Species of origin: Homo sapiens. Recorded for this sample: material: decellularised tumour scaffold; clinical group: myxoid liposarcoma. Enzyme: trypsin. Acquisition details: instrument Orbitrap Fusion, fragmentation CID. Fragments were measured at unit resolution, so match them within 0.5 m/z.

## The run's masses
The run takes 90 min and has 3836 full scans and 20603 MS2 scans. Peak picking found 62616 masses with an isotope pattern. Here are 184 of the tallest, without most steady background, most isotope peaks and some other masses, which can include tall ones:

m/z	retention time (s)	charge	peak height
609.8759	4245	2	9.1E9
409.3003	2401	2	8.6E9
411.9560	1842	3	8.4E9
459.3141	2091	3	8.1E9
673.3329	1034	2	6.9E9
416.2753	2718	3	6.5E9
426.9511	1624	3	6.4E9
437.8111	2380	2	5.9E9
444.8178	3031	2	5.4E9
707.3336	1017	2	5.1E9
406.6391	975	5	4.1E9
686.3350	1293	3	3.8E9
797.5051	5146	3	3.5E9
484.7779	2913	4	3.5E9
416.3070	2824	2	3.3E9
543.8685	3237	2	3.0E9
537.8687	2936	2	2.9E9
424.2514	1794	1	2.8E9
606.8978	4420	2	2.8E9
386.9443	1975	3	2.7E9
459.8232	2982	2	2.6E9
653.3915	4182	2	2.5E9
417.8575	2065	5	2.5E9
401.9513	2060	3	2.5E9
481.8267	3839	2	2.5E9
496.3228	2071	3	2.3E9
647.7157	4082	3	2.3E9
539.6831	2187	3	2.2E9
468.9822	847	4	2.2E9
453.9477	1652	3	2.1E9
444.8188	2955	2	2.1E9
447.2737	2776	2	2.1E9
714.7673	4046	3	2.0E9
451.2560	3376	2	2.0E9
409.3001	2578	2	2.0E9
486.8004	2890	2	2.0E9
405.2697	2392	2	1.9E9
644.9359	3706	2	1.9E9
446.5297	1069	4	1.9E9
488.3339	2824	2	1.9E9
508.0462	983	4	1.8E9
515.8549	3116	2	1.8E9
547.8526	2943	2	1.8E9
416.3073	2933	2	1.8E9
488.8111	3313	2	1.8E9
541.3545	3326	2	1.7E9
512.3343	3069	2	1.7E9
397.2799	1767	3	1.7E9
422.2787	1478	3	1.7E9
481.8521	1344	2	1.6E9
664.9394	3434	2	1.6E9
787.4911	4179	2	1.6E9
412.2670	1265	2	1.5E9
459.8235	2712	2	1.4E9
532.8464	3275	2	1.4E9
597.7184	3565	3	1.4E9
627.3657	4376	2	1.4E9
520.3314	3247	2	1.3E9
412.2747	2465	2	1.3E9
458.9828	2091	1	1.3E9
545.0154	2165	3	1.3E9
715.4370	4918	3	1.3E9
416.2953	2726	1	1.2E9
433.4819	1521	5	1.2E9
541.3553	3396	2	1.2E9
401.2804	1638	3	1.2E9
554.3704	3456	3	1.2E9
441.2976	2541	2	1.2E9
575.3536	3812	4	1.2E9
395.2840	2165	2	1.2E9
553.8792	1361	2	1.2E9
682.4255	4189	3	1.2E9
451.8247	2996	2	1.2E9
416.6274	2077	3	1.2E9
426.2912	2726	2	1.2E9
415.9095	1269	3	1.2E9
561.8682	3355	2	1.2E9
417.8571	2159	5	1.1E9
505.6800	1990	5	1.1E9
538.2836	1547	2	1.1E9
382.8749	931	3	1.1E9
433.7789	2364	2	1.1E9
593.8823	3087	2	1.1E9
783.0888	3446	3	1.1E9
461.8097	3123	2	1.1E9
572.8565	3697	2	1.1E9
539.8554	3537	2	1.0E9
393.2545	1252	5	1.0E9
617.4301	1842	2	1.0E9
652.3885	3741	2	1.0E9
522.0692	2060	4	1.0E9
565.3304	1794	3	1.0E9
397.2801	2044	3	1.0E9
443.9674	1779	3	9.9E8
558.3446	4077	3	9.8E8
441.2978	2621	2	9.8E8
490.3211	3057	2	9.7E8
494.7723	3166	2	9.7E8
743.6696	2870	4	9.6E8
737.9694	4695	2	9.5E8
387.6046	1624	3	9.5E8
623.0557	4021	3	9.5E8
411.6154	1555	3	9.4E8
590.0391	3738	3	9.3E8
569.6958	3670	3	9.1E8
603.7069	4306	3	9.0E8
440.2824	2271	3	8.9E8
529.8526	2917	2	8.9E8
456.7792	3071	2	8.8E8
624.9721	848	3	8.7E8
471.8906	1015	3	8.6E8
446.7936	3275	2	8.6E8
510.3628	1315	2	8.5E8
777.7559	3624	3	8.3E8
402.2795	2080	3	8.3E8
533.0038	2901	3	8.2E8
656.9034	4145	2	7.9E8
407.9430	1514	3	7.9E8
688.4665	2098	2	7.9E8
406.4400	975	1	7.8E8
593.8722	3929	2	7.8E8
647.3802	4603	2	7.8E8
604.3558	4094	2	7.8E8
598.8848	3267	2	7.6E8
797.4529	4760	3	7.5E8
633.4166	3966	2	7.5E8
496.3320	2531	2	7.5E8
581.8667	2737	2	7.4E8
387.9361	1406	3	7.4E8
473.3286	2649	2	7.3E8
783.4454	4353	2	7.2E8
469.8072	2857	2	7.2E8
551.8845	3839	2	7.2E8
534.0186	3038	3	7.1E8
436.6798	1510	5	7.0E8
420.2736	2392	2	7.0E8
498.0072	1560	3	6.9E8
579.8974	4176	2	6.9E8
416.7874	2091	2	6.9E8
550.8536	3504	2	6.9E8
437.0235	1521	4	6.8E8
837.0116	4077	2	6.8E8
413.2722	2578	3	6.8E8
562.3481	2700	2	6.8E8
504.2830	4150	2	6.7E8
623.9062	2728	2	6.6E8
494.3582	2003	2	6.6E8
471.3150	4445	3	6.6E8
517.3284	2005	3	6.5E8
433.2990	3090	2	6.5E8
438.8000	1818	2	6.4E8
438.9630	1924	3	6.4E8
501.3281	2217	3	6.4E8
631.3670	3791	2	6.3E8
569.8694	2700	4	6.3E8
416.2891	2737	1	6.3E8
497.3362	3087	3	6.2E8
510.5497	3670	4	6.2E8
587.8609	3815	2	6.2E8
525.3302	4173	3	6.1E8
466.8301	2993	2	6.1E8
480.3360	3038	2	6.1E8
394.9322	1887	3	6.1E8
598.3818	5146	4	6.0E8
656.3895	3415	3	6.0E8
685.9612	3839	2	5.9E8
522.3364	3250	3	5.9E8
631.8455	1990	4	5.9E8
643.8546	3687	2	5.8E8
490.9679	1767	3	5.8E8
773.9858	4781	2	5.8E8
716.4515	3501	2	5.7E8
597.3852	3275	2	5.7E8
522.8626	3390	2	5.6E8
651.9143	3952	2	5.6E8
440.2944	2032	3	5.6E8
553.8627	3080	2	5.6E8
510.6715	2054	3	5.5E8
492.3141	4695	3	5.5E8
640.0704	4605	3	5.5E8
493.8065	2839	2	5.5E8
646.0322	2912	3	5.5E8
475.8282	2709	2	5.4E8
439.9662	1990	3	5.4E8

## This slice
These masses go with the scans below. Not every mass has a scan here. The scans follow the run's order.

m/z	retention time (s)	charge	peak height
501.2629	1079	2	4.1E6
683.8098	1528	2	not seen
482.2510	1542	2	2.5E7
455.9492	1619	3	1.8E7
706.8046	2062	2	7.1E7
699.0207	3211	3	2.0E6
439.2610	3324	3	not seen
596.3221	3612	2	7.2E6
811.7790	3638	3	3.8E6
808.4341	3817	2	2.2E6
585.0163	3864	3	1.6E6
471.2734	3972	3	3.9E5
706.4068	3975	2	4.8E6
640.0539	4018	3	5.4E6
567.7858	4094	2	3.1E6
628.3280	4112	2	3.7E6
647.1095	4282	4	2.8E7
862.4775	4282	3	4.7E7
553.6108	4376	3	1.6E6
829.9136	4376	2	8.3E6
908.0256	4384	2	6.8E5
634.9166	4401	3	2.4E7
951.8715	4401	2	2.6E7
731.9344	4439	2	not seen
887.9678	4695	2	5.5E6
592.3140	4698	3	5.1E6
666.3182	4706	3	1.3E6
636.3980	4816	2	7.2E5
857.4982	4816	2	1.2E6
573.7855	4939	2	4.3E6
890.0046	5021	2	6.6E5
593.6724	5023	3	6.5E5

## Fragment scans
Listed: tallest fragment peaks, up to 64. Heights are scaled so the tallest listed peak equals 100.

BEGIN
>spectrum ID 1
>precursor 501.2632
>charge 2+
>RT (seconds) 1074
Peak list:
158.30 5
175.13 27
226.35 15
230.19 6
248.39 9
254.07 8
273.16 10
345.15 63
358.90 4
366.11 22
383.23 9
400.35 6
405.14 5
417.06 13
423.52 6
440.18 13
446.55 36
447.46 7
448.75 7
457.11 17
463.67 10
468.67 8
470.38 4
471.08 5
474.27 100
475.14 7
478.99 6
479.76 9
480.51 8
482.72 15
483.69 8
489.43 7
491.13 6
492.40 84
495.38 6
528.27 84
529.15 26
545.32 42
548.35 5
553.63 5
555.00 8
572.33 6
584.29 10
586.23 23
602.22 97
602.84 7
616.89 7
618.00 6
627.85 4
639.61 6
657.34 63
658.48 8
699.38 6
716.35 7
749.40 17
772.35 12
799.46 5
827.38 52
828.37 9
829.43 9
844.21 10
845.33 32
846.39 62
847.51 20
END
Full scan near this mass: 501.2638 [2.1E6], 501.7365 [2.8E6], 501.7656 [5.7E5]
Peak assignments: b2 (474.27); b4 (602.22); y5 (528.27); precursor-H2O++ (492.40); b1 (345.15); y6 (657.34); b6 (827.38); b3 (545.32); y1 (175.13); y5 isotope (529.15); y4 (457.11); y4-NH3 (440.18); b4-H2O (584.29); b6 isotope (828.37); y3-NH3 (383.23); y6 isotope (658.48); b2 isotope (475.14); b5 (699.38); y3 (400.35)
Top hit: [+229.1629]-DEAGPQR, 0.99

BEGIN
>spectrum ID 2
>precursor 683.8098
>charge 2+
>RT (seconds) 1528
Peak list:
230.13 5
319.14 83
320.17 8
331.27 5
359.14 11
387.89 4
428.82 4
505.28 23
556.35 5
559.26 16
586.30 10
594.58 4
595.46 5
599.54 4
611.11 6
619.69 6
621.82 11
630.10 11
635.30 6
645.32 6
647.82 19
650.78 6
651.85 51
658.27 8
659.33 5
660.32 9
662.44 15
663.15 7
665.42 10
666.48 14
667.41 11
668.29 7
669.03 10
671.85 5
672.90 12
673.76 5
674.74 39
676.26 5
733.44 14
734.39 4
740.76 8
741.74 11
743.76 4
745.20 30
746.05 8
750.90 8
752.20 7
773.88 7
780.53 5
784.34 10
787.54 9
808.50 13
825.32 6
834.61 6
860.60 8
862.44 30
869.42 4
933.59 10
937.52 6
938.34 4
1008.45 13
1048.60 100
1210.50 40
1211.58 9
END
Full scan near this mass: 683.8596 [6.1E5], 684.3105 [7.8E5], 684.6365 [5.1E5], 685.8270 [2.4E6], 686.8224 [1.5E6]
Peak assignments: b8 (1048.60); y3 (319.14); precursor-H2O++ (674.74); b6 (862.44); y5 (505.28); b3 (559.26); b4 (662.44); b5 (733.44); y10 (1008.45); y8 (808.50); b1 (359.14); b7 (933.59); y9 (937.52); a1 (331.27); b5 isotope (734.39); y9 isotope (938.34)
Top hit: [+229.1629]-EAECAEADSGR, 0.99

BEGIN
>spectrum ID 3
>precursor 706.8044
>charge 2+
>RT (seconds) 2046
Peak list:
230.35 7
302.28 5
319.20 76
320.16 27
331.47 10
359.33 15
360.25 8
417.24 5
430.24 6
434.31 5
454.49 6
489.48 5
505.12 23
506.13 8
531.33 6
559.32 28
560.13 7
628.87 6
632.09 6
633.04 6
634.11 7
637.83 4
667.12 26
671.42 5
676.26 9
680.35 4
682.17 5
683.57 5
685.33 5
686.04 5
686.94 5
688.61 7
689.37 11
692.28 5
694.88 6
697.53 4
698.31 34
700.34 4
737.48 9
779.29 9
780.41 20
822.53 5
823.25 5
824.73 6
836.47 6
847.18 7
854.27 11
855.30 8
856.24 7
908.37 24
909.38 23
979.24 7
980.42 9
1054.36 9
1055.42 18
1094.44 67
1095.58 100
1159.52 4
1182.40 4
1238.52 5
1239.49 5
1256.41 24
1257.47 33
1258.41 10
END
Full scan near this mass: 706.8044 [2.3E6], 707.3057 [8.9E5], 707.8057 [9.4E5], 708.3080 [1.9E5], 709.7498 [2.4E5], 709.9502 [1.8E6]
Relative to scan 2, the neutral mass is about 45.99 Da heavier. The peaks in common include scan 2's b1, b3, y3 and y5. Shifted by that mass: scan 2's b5 to 779.29, b6 to 908.37, b8 to 1094.44, y8 to 854.27, y10 to 1054.36.
Peak assignments: y3 (319.20); b8 (1094.44); b3 (559.32); b6 (908.37); y5 (505.12); b1 (359.33); y8 (854.27); y10 (1054.36); b5 (779.29); y5 isotope (506.13); y8 isotope (855.30); b3 isotope (560.13); a3 (531.33); b2 (430.24); b10 (1238.52); y4-NH3 (417.24); y4 (434.31); a4 (680.35)
Top hit: [+229.1629]-EAEC[+45.9877]AEADSGR, 0.99

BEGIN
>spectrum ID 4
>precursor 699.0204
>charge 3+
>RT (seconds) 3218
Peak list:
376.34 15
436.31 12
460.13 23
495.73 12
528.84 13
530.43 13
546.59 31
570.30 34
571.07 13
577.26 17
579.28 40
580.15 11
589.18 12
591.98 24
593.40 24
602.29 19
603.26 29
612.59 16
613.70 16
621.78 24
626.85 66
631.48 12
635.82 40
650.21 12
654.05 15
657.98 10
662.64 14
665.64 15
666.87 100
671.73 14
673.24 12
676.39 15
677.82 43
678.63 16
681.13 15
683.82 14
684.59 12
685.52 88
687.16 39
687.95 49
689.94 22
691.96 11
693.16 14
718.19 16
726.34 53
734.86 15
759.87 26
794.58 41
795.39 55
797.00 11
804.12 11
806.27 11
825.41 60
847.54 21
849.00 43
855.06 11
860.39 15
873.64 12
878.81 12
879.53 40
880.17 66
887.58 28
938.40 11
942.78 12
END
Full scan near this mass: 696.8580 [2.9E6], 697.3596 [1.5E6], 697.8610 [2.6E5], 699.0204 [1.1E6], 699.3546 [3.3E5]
Peak assignments: b11++ (685.52); y5 (825.41); y4 (726.34); b10++ (635.82); b9++ (579.28); b12++ (759.87); y3 or y8++ (577.26); b14++ or y14++ (860.39); y1 (376.34); precursor-H2O+++ (693.16); b8++ (528.84); b6++ (436.31); y6 (938.40)
Top hit: [+229.1629]-FNAHGDANTIVC[+45.9877]NSK[+229.1629], 0.99

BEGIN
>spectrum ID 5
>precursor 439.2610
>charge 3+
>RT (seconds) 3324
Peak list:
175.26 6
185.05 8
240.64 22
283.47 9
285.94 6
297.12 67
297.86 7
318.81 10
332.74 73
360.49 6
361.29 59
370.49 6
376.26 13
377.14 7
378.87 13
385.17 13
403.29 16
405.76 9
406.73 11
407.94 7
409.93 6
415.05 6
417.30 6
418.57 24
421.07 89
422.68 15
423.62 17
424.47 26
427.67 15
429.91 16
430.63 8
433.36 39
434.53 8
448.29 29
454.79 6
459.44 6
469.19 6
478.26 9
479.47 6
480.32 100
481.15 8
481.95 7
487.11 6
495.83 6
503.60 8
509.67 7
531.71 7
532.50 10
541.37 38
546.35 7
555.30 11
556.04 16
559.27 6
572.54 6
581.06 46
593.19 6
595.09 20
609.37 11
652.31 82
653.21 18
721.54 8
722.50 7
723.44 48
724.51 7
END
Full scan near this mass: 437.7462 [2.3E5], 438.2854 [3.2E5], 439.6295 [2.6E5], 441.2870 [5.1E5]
Peak assignments: b2 (480.32); y6 (652.31); b4++ (332.74); b3++ (297.12); y3 (361.29); y7 (723.44); precursor-H2O+++ (433.36); y4 (448.29); b2++ (240.64); y6 isotope (653.21); b7++ or y9-H2O++ (478.26); b5 (721.54); b2 isotope (481.15); y7 isotope (724.51); y1 (175.26)
Top hit: [+229.1629]-LHLAGFSSVR, 0.99

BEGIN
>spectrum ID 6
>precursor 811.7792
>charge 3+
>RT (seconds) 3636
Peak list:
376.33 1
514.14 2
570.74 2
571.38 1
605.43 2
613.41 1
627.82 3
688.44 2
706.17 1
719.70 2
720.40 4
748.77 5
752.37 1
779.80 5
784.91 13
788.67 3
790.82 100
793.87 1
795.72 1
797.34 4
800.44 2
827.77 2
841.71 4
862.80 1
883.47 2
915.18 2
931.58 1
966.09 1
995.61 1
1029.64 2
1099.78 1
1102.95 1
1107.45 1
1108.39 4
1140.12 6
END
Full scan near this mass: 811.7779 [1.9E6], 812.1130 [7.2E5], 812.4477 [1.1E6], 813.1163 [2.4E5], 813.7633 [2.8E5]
Peak assignments: b9++ (748.77); b10++ (841.71); b8++ (720.40); y3 (605.43)
Top hit: [+229.1629]-FYK[+229.1629]ENLGQGWM[+15.9949]TQK[+229.1629], 0.90

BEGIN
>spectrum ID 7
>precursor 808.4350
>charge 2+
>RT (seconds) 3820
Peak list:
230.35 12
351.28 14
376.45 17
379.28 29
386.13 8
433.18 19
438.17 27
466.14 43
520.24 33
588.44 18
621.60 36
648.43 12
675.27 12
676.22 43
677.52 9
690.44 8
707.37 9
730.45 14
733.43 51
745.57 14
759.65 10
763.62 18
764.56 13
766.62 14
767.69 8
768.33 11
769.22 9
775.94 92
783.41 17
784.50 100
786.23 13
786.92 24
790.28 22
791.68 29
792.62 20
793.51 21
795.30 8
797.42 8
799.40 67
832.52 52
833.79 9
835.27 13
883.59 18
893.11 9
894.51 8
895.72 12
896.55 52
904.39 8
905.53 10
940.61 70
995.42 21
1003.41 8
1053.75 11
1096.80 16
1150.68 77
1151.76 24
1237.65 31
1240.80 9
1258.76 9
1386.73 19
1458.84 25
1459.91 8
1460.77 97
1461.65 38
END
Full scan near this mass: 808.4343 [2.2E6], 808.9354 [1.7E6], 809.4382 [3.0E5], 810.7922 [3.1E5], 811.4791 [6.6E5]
Peak assignments: y5 (784.50); y9 (1150.68); y7 (940.61); precursor-H2O++ (799.40); b6 (832.52); b5 (733.43); b2 (466.14); b4 (676.22); y4 (621.60); y3 (520.24); y10 (1237.65); b1 (379.28); a2 (438.17); y9 isotope (1151.76); b7 (995.42); y2 (433.18); y6 (883.59); y1 (376.45); b8 (1096.80); a1 (351.28); a4 (648.43); y8 (1053.75); b10 (1240.80)
Top hit: [+229.1629]-C[+45.9877]SPIGVYTSGK[+229.1629], 0.99

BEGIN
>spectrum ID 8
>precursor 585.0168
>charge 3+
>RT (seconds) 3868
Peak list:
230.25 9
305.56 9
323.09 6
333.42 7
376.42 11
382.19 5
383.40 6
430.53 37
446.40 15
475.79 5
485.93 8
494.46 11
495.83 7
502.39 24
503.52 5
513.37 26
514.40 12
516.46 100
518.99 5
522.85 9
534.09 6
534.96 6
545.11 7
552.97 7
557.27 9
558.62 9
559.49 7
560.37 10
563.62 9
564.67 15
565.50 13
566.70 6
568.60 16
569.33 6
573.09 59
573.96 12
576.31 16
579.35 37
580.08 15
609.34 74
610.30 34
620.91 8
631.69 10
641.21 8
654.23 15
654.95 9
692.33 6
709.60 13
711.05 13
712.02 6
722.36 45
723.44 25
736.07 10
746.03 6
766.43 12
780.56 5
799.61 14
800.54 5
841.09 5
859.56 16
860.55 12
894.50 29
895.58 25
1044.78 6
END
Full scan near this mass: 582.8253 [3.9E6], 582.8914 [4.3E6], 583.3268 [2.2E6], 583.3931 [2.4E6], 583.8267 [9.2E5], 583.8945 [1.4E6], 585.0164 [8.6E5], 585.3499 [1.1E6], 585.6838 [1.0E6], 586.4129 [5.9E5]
Peak assignments: b8++ (516.46); y5 (609.34); b9++ (573.09); y6 (722.36); precursor-H2O+++ (579.35); y7++ (430.53); y5 isotope (610.30); b7 (894.50); b3 (513.37); y6 isotope (723.44); y7 (859.56); y4 (446.40); b5 (709.60); b11++ (711.05); b6 (766.43); b3 isotope (514.40); y8++ (494.46); y9++ (522.85); y11++ (620.91)
Top hit: [+229.1629]-LGLPVGQHIYLSAR, 0.99

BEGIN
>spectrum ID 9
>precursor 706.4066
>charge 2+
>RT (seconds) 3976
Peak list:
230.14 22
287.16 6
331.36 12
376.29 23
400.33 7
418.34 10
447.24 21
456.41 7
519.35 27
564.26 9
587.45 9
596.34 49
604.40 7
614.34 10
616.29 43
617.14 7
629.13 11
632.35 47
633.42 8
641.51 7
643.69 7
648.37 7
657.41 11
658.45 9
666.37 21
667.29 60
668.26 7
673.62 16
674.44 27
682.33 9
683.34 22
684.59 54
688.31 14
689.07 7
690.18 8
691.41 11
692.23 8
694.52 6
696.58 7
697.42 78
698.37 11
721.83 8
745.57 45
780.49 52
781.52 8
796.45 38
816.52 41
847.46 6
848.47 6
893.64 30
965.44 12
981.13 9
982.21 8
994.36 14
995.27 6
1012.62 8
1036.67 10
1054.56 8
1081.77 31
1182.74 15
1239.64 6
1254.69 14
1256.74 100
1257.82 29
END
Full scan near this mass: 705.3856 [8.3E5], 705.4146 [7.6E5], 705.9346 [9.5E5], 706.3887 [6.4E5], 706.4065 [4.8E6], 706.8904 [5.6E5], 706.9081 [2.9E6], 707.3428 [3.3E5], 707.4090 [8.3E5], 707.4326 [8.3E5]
Peak assignments: precursor-H2O++ (697.42); y4 (667.29); y5 (780.49); y3 (596.34); b4 (632.35); b5 (745.57); b6 (816.52); y8 (1081.77); y6 (893.64); b3 (519.35); y1 (376.29); y2 (447.24); y7 (994.36); b7 (965.44); b1 (331.36); b2 (418.34); b4-H2O (614.34); b8 (1036.67); y5 isotope (781.52); b4 isotope (633.42); a4 (604.40); y4 isotope (668.26); b2-H2O (400.33); y7 isotope (995.27)
Top hit: [+229.1629]-TSTILAC[+45.9877]AK[+229.1629], 0.99

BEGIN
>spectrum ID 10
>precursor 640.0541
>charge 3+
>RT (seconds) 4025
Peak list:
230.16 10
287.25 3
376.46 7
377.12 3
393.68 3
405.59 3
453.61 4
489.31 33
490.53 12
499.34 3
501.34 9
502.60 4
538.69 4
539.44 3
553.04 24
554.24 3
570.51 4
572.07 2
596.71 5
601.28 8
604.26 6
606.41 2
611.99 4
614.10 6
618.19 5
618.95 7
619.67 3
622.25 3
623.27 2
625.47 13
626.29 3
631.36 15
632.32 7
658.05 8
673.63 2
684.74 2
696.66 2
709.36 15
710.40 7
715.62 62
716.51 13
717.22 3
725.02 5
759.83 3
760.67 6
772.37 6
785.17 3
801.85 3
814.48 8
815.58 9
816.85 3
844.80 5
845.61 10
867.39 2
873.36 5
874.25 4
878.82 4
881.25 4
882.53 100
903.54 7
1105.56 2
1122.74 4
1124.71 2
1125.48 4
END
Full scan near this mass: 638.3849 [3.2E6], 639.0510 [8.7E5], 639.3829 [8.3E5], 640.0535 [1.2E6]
Peak assignments: b9++ (715.62); y2 (489.31); b6++ (553.04); y8++ (709.36); b3 (501.34); b8++ (658.05); y5 (814.48); b7++ (601.28); y3 (604.26); b1 (287.25)
Top hit: [+229.1629]-GITPC[+45.9877]K[+229.1629]PIDIK[+229.1629], 0.99

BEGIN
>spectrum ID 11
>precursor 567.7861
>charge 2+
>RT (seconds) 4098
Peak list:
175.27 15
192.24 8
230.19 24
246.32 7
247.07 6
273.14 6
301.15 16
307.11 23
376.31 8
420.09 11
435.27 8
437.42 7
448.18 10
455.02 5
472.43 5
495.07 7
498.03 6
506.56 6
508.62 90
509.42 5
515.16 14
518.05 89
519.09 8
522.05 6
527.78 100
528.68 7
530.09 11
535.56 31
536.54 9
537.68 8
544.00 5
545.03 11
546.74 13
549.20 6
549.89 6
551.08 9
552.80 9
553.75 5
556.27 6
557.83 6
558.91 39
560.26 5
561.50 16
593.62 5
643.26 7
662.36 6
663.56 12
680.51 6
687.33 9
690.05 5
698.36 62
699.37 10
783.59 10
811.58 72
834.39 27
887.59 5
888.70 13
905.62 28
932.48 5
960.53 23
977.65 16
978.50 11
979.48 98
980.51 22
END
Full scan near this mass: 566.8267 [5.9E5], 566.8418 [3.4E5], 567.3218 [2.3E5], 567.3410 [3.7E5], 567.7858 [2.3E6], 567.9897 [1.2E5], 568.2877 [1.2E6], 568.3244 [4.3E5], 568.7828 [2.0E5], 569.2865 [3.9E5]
Peak assignments: b5 (811.58); b4 (698.36); precursor-H2O++ (558.91); b3 (535.56); y6 (834.39); b6 (960.53); y2-NH3 (307.11); b1 (301.15); y1 (175.27); b4 isotope (699.37); b2 (448.18); b3 isotope (536.54); y5 (687.33); y3 (437.42); b4-H2O (680.51); a1 (273.14); a6 (932.48)
Top hit: [+229.1629]-AFSYIC[+45.9877]R, 0.98

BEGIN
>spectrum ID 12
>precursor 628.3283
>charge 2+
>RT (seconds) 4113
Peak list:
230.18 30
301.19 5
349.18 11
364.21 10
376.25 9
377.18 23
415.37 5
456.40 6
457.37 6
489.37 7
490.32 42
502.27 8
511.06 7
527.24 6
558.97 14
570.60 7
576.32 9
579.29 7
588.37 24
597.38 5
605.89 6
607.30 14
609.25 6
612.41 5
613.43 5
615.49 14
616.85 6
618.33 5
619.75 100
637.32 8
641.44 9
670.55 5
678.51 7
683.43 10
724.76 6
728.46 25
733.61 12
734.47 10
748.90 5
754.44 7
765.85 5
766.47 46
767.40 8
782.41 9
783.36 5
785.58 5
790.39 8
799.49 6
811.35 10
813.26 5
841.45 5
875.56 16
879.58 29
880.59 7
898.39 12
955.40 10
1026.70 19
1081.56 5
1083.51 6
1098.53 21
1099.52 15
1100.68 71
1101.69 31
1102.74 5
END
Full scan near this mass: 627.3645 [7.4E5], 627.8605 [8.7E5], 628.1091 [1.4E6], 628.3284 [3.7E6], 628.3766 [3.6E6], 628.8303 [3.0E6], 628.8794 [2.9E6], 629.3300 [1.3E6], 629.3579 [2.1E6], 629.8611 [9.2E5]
Peak assignments: precursor-H2O++ (619.75); b5 (728.46); b6 (875.56); b4 (615.49); y8 (955.40); y3-NH3 (364.21); y5 (641.44); b3 (502.27); y6 (754.44); b2 (415.37); y7 (841.45); b1 (301.19); b4-H2O (597.38); b8 (1081.56)
Top hit: [+229.1629]-ANSILFC[+45.9877]GR, 0.98

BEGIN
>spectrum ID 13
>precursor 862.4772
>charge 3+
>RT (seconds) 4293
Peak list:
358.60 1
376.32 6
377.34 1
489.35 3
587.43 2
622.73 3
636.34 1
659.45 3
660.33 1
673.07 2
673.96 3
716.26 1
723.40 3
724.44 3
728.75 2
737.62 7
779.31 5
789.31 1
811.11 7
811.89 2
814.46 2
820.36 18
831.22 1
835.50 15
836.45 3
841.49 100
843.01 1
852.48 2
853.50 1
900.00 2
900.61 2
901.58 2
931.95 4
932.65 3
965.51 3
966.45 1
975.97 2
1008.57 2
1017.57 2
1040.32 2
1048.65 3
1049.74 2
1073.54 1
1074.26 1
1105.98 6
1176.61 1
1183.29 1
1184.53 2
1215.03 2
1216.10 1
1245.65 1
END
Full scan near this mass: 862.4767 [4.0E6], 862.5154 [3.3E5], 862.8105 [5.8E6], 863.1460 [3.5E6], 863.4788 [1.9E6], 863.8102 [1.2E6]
Peak assignments: y5-NH3 (835.50); b11++ (811.11); y1 (376.32); b13++ (931.95); y4 (723.40); y5-NH3 isotope (836.45); b8++ (622.73); y2 (489.35); y6 (965.51); b14++ (975.97); y5 (852.48); y5 isotope (853.50); y1 isotope (377.34); y6 isotope (966.45)
Top hit: [+229.1629]-AGK[+229.1629]PVIC[+45.9877]ATQM[+15.9949]LESM[+15.9949]IK[+229.1629], 0.99

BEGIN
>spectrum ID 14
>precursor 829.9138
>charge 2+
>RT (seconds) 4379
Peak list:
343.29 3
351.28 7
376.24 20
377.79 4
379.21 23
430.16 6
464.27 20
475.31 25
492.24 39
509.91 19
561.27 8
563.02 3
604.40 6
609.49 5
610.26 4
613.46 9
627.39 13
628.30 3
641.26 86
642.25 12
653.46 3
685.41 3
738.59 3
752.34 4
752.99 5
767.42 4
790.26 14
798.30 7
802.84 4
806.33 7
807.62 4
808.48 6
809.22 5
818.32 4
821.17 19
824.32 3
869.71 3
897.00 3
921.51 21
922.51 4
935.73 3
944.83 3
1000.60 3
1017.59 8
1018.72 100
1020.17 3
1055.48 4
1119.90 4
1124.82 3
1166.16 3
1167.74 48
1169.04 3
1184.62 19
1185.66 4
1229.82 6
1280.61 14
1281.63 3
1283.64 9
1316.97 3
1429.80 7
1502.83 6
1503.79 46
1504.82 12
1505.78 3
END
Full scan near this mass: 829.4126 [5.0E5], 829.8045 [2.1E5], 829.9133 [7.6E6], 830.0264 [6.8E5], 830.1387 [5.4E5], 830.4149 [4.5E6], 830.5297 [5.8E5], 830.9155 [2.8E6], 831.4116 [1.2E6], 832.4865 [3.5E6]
Peak assignments: y7 (1018.72); b3 (641.26); y8 (1167.74); b2 (492.24); y2 (475.31); b1 (379.21); y6 (921.51); a2 (464.27); y1 (376.24); y7++ (509.91); b8 (1184.62); precursor-H2O++ (821.17); y9 (1280.61); b3 isotope (642.25); b9 (1283.64); a3 (613.46); a1 (351.28); y5-H2O (806.33); y3 (604.40); b7 (1055.48); b8 isotope (1185.66); y6 isotope (922.51); y4 (767.42); y7-H2O (1000.60); y9 isotope (1281.63)
Top hit: [+229.1629]-C[+45.9877]IC[+45.9877]PPGYEVK[+229.1629], 0.99

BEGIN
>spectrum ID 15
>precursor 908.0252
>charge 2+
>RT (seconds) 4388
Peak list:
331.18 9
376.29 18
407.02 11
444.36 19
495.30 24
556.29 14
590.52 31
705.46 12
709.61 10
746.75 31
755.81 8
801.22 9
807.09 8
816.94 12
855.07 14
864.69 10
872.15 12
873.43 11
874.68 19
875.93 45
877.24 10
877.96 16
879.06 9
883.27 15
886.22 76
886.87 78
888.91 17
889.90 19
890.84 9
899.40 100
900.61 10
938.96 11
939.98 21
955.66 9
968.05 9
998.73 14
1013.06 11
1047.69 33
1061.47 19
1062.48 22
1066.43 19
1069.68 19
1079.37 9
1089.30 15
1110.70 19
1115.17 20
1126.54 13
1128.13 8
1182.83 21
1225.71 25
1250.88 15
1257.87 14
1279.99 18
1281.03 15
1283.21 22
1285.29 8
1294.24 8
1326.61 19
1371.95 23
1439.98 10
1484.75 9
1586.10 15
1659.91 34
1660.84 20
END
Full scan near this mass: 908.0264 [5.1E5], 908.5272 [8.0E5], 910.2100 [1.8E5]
Peak assignments: precursor-H2O++ (899.40); y5 (746.75); y3 (590.52); b9 (1225.71); y10 (1371.95); b2 (444.36); y8 (1110.70); b7 (1069.68); y1 (376.29); y9 (1257.87); b8 (1126.54); b4 (705.46); b11 (1439.98); b1 (331.18)
Top hit: [+229.1629]-TLNFSNYGVTLK[+229.1629], 0.99

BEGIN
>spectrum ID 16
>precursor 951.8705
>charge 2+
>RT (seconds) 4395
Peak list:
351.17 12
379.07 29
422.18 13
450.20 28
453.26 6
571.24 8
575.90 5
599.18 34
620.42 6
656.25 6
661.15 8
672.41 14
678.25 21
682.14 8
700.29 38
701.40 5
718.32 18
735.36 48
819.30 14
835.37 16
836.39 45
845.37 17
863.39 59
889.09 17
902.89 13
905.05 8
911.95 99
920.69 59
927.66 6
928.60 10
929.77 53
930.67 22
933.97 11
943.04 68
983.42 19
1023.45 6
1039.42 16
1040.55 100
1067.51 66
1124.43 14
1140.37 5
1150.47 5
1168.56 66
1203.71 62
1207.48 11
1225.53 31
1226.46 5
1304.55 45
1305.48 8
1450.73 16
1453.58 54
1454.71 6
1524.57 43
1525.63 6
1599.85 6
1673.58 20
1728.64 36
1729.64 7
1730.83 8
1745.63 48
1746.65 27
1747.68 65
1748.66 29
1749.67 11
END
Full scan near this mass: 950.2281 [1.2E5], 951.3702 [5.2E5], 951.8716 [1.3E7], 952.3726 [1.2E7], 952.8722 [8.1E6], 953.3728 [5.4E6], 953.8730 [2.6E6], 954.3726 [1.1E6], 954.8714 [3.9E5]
Peak assignments: y9 (1040.55); precursor-H2O++ (943.04); b7 (1067.51); b8 (1168.56); y10 (1203.71); b5 (863.39); y12 (1453.58); y6 (735.36); y11 (1304.55); y7 (836.39); y13 (1524.57); b4 (700.29); b13 (1728.64); b3 (599.18); b9 (1225.53); b1 (379.07); b2 (450.20); y5 (678.25); y8 (983.42); y6-NH3 or y12-H2O++ (718.32); b5-H2O (845.37); a7 (1039.42); a5 (835.37); b11 (1450.73); a4 (672.41); y7-NH3 (819.30); a2 (422.18); a1 (351.17); b9-H2O (1207.48); b4-H2O (682.14); y11 isotope (1305.48); y5-NH3 (661.15); a3 (571.24); b13 isotope (1729.64); y12 isotope (1454.71); y13 isotope (1525.63); y3 (453.26); y9-NH3 (1023.45); b12 (1599.85); b4 isotope (701.40); a8 (1140.37); b8-H2O (1150.47); b9 isotope (1226.46)
Top hit: [+229.1629]-C[+45.9877]AC[+45.9877]TYGFTGPQC[+45.9877]ER, 0.99

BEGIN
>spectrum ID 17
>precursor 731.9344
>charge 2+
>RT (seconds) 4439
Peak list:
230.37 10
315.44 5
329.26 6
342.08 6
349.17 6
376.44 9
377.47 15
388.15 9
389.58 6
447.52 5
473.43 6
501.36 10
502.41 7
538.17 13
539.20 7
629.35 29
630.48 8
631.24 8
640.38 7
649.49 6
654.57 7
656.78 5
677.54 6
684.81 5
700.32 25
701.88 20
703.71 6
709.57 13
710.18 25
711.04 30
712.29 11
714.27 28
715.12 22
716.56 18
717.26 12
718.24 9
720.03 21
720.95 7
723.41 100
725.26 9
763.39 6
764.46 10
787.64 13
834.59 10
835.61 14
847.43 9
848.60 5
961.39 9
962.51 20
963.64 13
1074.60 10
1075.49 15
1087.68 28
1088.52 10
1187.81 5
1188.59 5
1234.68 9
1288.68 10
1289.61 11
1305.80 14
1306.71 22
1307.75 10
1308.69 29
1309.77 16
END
Peak assignments: b4 (629.35); b5 (700.32); y8 (962.51); y9 (1075.49); y8 isotope (963.64); y9++ (538.17); y7 (834.59); b8 (1074.60); b10 (1288.68); b3 (501.36); b6 (847.43); b7 (961.39); b2 (388.15); b4 isotope (630.48); y6 (763.39); b9 (1187.81); b6 isotope (848.60)
Top hit: [+229.1629]-GTLQAFNILTR, 0.99

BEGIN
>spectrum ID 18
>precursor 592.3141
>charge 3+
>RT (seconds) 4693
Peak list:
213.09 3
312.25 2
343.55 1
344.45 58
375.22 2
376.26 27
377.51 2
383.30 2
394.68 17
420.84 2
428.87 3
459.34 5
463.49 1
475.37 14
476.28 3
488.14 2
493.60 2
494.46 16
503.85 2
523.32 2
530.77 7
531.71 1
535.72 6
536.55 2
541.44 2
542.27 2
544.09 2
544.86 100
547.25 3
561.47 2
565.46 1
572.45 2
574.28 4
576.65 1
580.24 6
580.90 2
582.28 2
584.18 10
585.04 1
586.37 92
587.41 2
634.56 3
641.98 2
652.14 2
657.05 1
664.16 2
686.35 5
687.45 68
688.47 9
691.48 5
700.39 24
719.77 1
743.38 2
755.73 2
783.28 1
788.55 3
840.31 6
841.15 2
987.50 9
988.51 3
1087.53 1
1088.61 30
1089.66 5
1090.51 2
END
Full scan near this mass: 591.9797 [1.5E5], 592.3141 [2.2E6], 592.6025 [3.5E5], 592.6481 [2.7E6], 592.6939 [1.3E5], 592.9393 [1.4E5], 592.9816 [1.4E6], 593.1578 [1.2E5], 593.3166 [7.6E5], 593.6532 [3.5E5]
Peak assignments: b8++ (544.86); precursor-H2O+++ (586.37); y4 (687.45); y4++ (344.45); b8 (1088.61); y1 (376.26); y5++ (394.68); b7++ (494.46); y2 (475.37); b9-H2O++ (584.18); y4 isotope (688.47); b7 (987.50); b6 (840.31); b8-H2O++ (535.72); b8 isotope (1089.66); y5 (788.55); b7 isotope (988.51); b3 (547.25); b4 (634.56); b6++ (420.84); y3-H2O (572.45); b6 isotope (841.15)
Top hit: [+229.1629]-FVASC[+45.9877]GFTPDVK[+229.1629], 0.99

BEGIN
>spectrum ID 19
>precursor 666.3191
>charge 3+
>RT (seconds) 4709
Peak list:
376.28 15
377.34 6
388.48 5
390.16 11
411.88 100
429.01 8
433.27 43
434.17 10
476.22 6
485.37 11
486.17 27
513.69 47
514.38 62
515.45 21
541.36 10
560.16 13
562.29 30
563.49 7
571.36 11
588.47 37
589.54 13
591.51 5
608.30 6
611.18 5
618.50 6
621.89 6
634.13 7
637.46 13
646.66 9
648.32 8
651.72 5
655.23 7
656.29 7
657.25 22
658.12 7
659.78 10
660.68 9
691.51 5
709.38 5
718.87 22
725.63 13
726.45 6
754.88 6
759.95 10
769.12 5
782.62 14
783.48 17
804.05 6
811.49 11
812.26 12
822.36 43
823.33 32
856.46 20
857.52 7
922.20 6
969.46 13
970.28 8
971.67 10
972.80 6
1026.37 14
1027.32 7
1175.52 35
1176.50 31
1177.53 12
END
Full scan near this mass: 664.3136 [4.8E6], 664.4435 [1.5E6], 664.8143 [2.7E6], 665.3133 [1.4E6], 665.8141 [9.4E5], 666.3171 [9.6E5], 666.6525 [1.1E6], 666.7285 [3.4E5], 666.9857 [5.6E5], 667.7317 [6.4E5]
Peak assignments: y5++ (411.88); b8++ (513.69); y2 (433.27); y5 (822.36); b9++ (588.47); b9 (1175.52); b9 isotope (1176.50); y3 (562.29); y6++ (486.17); y1 (376.28); b8 (1026.37); b7 (969.46); b13++ (811.49); b7++ (485.37); y8++ (571.36); y2 isotope (434.17); b7 isotope (970.28); b8 isotope (1027.32); y3 isotope (563.49); a4 (608.30); b7-H2O++ (476.22); b11-H2O++ (709.38)
Top hit: [+229.1629]-GYVSC[+45.9877]ALGC[+45.9877]PYEGK[+229.1629], 0.99

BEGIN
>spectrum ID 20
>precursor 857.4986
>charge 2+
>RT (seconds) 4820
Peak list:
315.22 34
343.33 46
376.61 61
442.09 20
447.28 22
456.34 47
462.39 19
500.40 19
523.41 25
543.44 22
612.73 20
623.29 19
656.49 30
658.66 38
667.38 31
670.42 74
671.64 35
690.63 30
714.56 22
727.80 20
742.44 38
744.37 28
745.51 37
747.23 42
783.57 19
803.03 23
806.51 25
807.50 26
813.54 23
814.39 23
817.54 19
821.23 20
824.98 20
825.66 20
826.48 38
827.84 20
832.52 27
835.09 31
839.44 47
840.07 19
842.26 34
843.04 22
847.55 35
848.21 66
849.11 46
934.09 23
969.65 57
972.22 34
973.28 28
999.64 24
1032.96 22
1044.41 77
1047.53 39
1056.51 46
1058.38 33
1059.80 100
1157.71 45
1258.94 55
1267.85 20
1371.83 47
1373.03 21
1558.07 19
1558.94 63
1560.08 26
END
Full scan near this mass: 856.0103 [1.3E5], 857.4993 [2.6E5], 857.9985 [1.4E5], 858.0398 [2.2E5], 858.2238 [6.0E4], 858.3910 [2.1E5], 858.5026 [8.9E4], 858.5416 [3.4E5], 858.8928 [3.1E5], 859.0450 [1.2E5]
Peak assignments: y3 (670.42); precursor-H2O++ (848.21); y1 (376.61); y6 (969.65); y9 (1258.94); b2 (456.34); y10 (1371.83); b1 (343.33); y7 (1056.51); y8 (1157.71); b4 (658.66); b5 (745.51); a1 (315.22); y2 (523.41)
Top hit: [+229.1629]-ILTTSPSDFFK[+229.1629], 0.99

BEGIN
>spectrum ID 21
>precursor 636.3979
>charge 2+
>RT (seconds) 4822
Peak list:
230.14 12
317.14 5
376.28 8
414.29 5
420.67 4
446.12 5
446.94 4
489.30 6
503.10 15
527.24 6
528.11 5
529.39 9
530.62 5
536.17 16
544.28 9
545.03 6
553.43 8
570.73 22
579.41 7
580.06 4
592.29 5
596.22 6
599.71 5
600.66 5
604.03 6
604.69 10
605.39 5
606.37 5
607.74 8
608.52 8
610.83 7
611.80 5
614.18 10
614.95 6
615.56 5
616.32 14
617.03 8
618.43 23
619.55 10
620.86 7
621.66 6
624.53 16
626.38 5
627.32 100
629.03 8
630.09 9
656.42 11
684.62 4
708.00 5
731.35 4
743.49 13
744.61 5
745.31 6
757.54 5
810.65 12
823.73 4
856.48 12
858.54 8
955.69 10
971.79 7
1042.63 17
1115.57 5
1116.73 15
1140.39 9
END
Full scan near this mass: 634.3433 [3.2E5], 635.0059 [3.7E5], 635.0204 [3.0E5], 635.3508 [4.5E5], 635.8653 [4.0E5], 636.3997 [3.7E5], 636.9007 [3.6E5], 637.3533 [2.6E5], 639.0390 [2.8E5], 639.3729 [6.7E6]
Peak assignments: precursor-H2O++ (627.32); b5 (743.49); b6 (856.48); y4 (529.39); y7 (858.54); b2 (414.29); b5 isotope (744.61)
Top hit: [+229.1629]-AILSELLQR, 0.98

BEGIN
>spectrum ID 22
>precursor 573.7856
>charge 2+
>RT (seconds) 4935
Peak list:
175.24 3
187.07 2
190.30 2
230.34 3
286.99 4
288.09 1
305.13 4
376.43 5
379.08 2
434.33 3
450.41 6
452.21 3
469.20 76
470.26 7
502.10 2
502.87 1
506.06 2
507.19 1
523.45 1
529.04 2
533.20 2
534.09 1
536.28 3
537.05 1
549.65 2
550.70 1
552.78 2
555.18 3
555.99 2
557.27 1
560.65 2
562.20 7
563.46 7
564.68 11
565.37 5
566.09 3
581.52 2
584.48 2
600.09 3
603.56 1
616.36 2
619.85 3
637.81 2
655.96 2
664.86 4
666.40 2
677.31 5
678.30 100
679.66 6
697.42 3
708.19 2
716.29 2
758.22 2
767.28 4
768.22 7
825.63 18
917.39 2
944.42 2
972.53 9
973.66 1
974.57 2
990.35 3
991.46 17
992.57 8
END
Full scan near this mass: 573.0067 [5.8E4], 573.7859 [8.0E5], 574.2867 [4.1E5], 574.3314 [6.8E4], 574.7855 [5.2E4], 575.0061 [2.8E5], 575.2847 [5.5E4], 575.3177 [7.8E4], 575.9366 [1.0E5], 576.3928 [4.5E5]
Peak assignments: b4 (678.30); y3 (469.20); b5 (825.63); precursor-H2O++ (564.68); b6 (972.53); b3 (563.46); y3 isotope (470.26); b2 (450.41); y1 (175.24); y5 (697.42); b1 (379.08); b6 isotope (973.66)
Top hit: [+229.1629]-C[+45.9877]ALDFFR, 0.99

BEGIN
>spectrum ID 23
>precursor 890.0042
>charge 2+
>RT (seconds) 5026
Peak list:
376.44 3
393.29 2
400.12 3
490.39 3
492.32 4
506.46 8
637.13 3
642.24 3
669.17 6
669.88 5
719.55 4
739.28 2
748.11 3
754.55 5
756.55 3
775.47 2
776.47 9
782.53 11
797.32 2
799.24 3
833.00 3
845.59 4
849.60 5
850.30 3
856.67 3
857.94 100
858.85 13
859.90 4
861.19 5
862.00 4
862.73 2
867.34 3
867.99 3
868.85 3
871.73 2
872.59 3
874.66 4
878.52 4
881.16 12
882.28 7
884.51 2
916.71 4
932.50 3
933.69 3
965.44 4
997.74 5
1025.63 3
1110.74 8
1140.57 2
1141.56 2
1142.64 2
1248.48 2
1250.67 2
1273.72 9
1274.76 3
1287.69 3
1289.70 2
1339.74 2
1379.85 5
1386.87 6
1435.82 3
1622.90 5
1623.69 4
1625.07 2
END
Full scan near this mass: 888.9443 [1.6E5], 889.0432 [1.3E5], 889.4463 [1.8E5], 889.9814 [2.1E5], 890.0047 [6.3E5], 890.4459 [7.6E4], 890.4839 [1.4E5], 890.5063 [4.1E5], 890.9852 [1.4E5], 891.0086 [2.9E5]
Peak assignments: precursor-H2O++ (881.16); b4 (782.53); y11 (1273.72); b2 (506.46); y10 (1110.74); y12 (1386.87); y9 (997.74); b9 (1379.85); a4 (754.55); y11 isotope (1274.76); y7 (756.55); b1 (393.29); y8 (884.51)
Top hit: [+229.1629]-YLYIIQNLEGPAR, 0.99

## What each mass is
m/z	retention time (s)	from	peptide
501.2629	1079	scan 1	[+229.1629]-DEAGPQR
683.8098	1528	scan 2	[+229.1629]-EAECAEADSGR
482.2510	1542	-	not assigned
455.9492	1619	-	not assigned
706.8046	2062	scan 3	[+229.1629]-EAEC[+45.9877]AEADSGR
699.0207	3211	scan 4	[+229.1629]-FNAHGDANTIVC[+45.9877]NSK[+229.1629]
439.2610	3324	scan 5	[+229.1629]-LHLAGFSSVR
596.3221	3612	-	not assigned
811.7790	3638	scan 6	[+229.1629]-FYK[+229.1629]ENLGQGWM[+15.9949]TQK[+229.1629]
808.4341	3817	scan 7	[+229.1629]-C[+45.9877]SPIGVYTSGK[+229.1629]
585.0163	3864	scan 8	[+229.1629]-LGLPVGQHIYLSAR
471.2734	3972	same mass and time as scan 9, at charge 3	[+229.1629]-TSTILAC[+45.9877]AK[+229.1629]
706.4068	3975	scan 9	[+229.1629]-TSTILAC[+45.9877]AK[+229.1629]
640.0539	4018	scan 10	[+229.1629]-GITPC[+45.9877]K[+229.1629]PIDIK[+229.1629]
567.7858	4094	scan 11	[+229.1629]-AFSYIC[+45.9877]R
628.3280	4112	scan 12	[+229.1629]-ANSILFC[+45.9877]GR
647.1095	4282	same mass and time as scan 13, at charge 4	[+229.1629]-AGK[+229.1629]PVIC[+45.9877]ATQM[+15.9949]LESM[+15.9949]IK[+229.1629]
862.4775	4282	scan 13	[+229.1629]-AGK[+229.1629]PVIC[+45.9877]ATQM[+15.9949]LESM[+15.9949]IK[+229.1629]
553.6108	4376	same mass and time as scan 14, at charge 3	[+229.1629]-C[+45.9877]IC[+45.9877]PPGYEVK[+229.1629]
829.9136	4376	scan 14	[+229.1629]-C[+45.9877]IC[+45.9877]PPGYEVK[+229.1629]
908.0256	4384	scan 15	[+229.1629]-TLNFSNYGVTLK[+229.1629]
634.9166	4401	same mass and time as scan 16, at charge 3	[+229.1629]-C[+45.9877]AC[+45.9877]TYGFTGPQC[+45.9877]ER
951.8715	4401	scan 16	[+229.1629]-C[+45.9877]AC[+45.9877]TYGFTGPQC[+45.9877]ER
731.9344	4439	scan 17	[+229.1629]-GTLQAFNILTR
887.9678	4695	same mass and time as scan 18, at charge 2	[+229.1629]-FVASC[+45.9877]GFTPDVK[+229.1629]
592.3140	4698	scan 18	[+229.1629]-FVASC[+45.9877]GFTPDVK[+229.1629]
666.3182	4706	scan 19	[+229.1629]-GYVSC[+45.9877]ALGC[+45.9877]PYEGK[+229.1629]
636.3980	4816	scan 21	[+229.1629]-AILSELLQR
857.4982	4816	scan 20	[+229.1629]-ILTTSPSDFFK[+229.1629]
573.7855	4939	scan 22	[+229.1629]-C[+45.9877]ALDFFR
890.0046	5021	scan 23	[+229.1629]-YLYIIQNLEGPAR
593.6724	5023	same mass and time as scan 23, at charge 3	[+229.1629]-YLYIIQNLEGPAR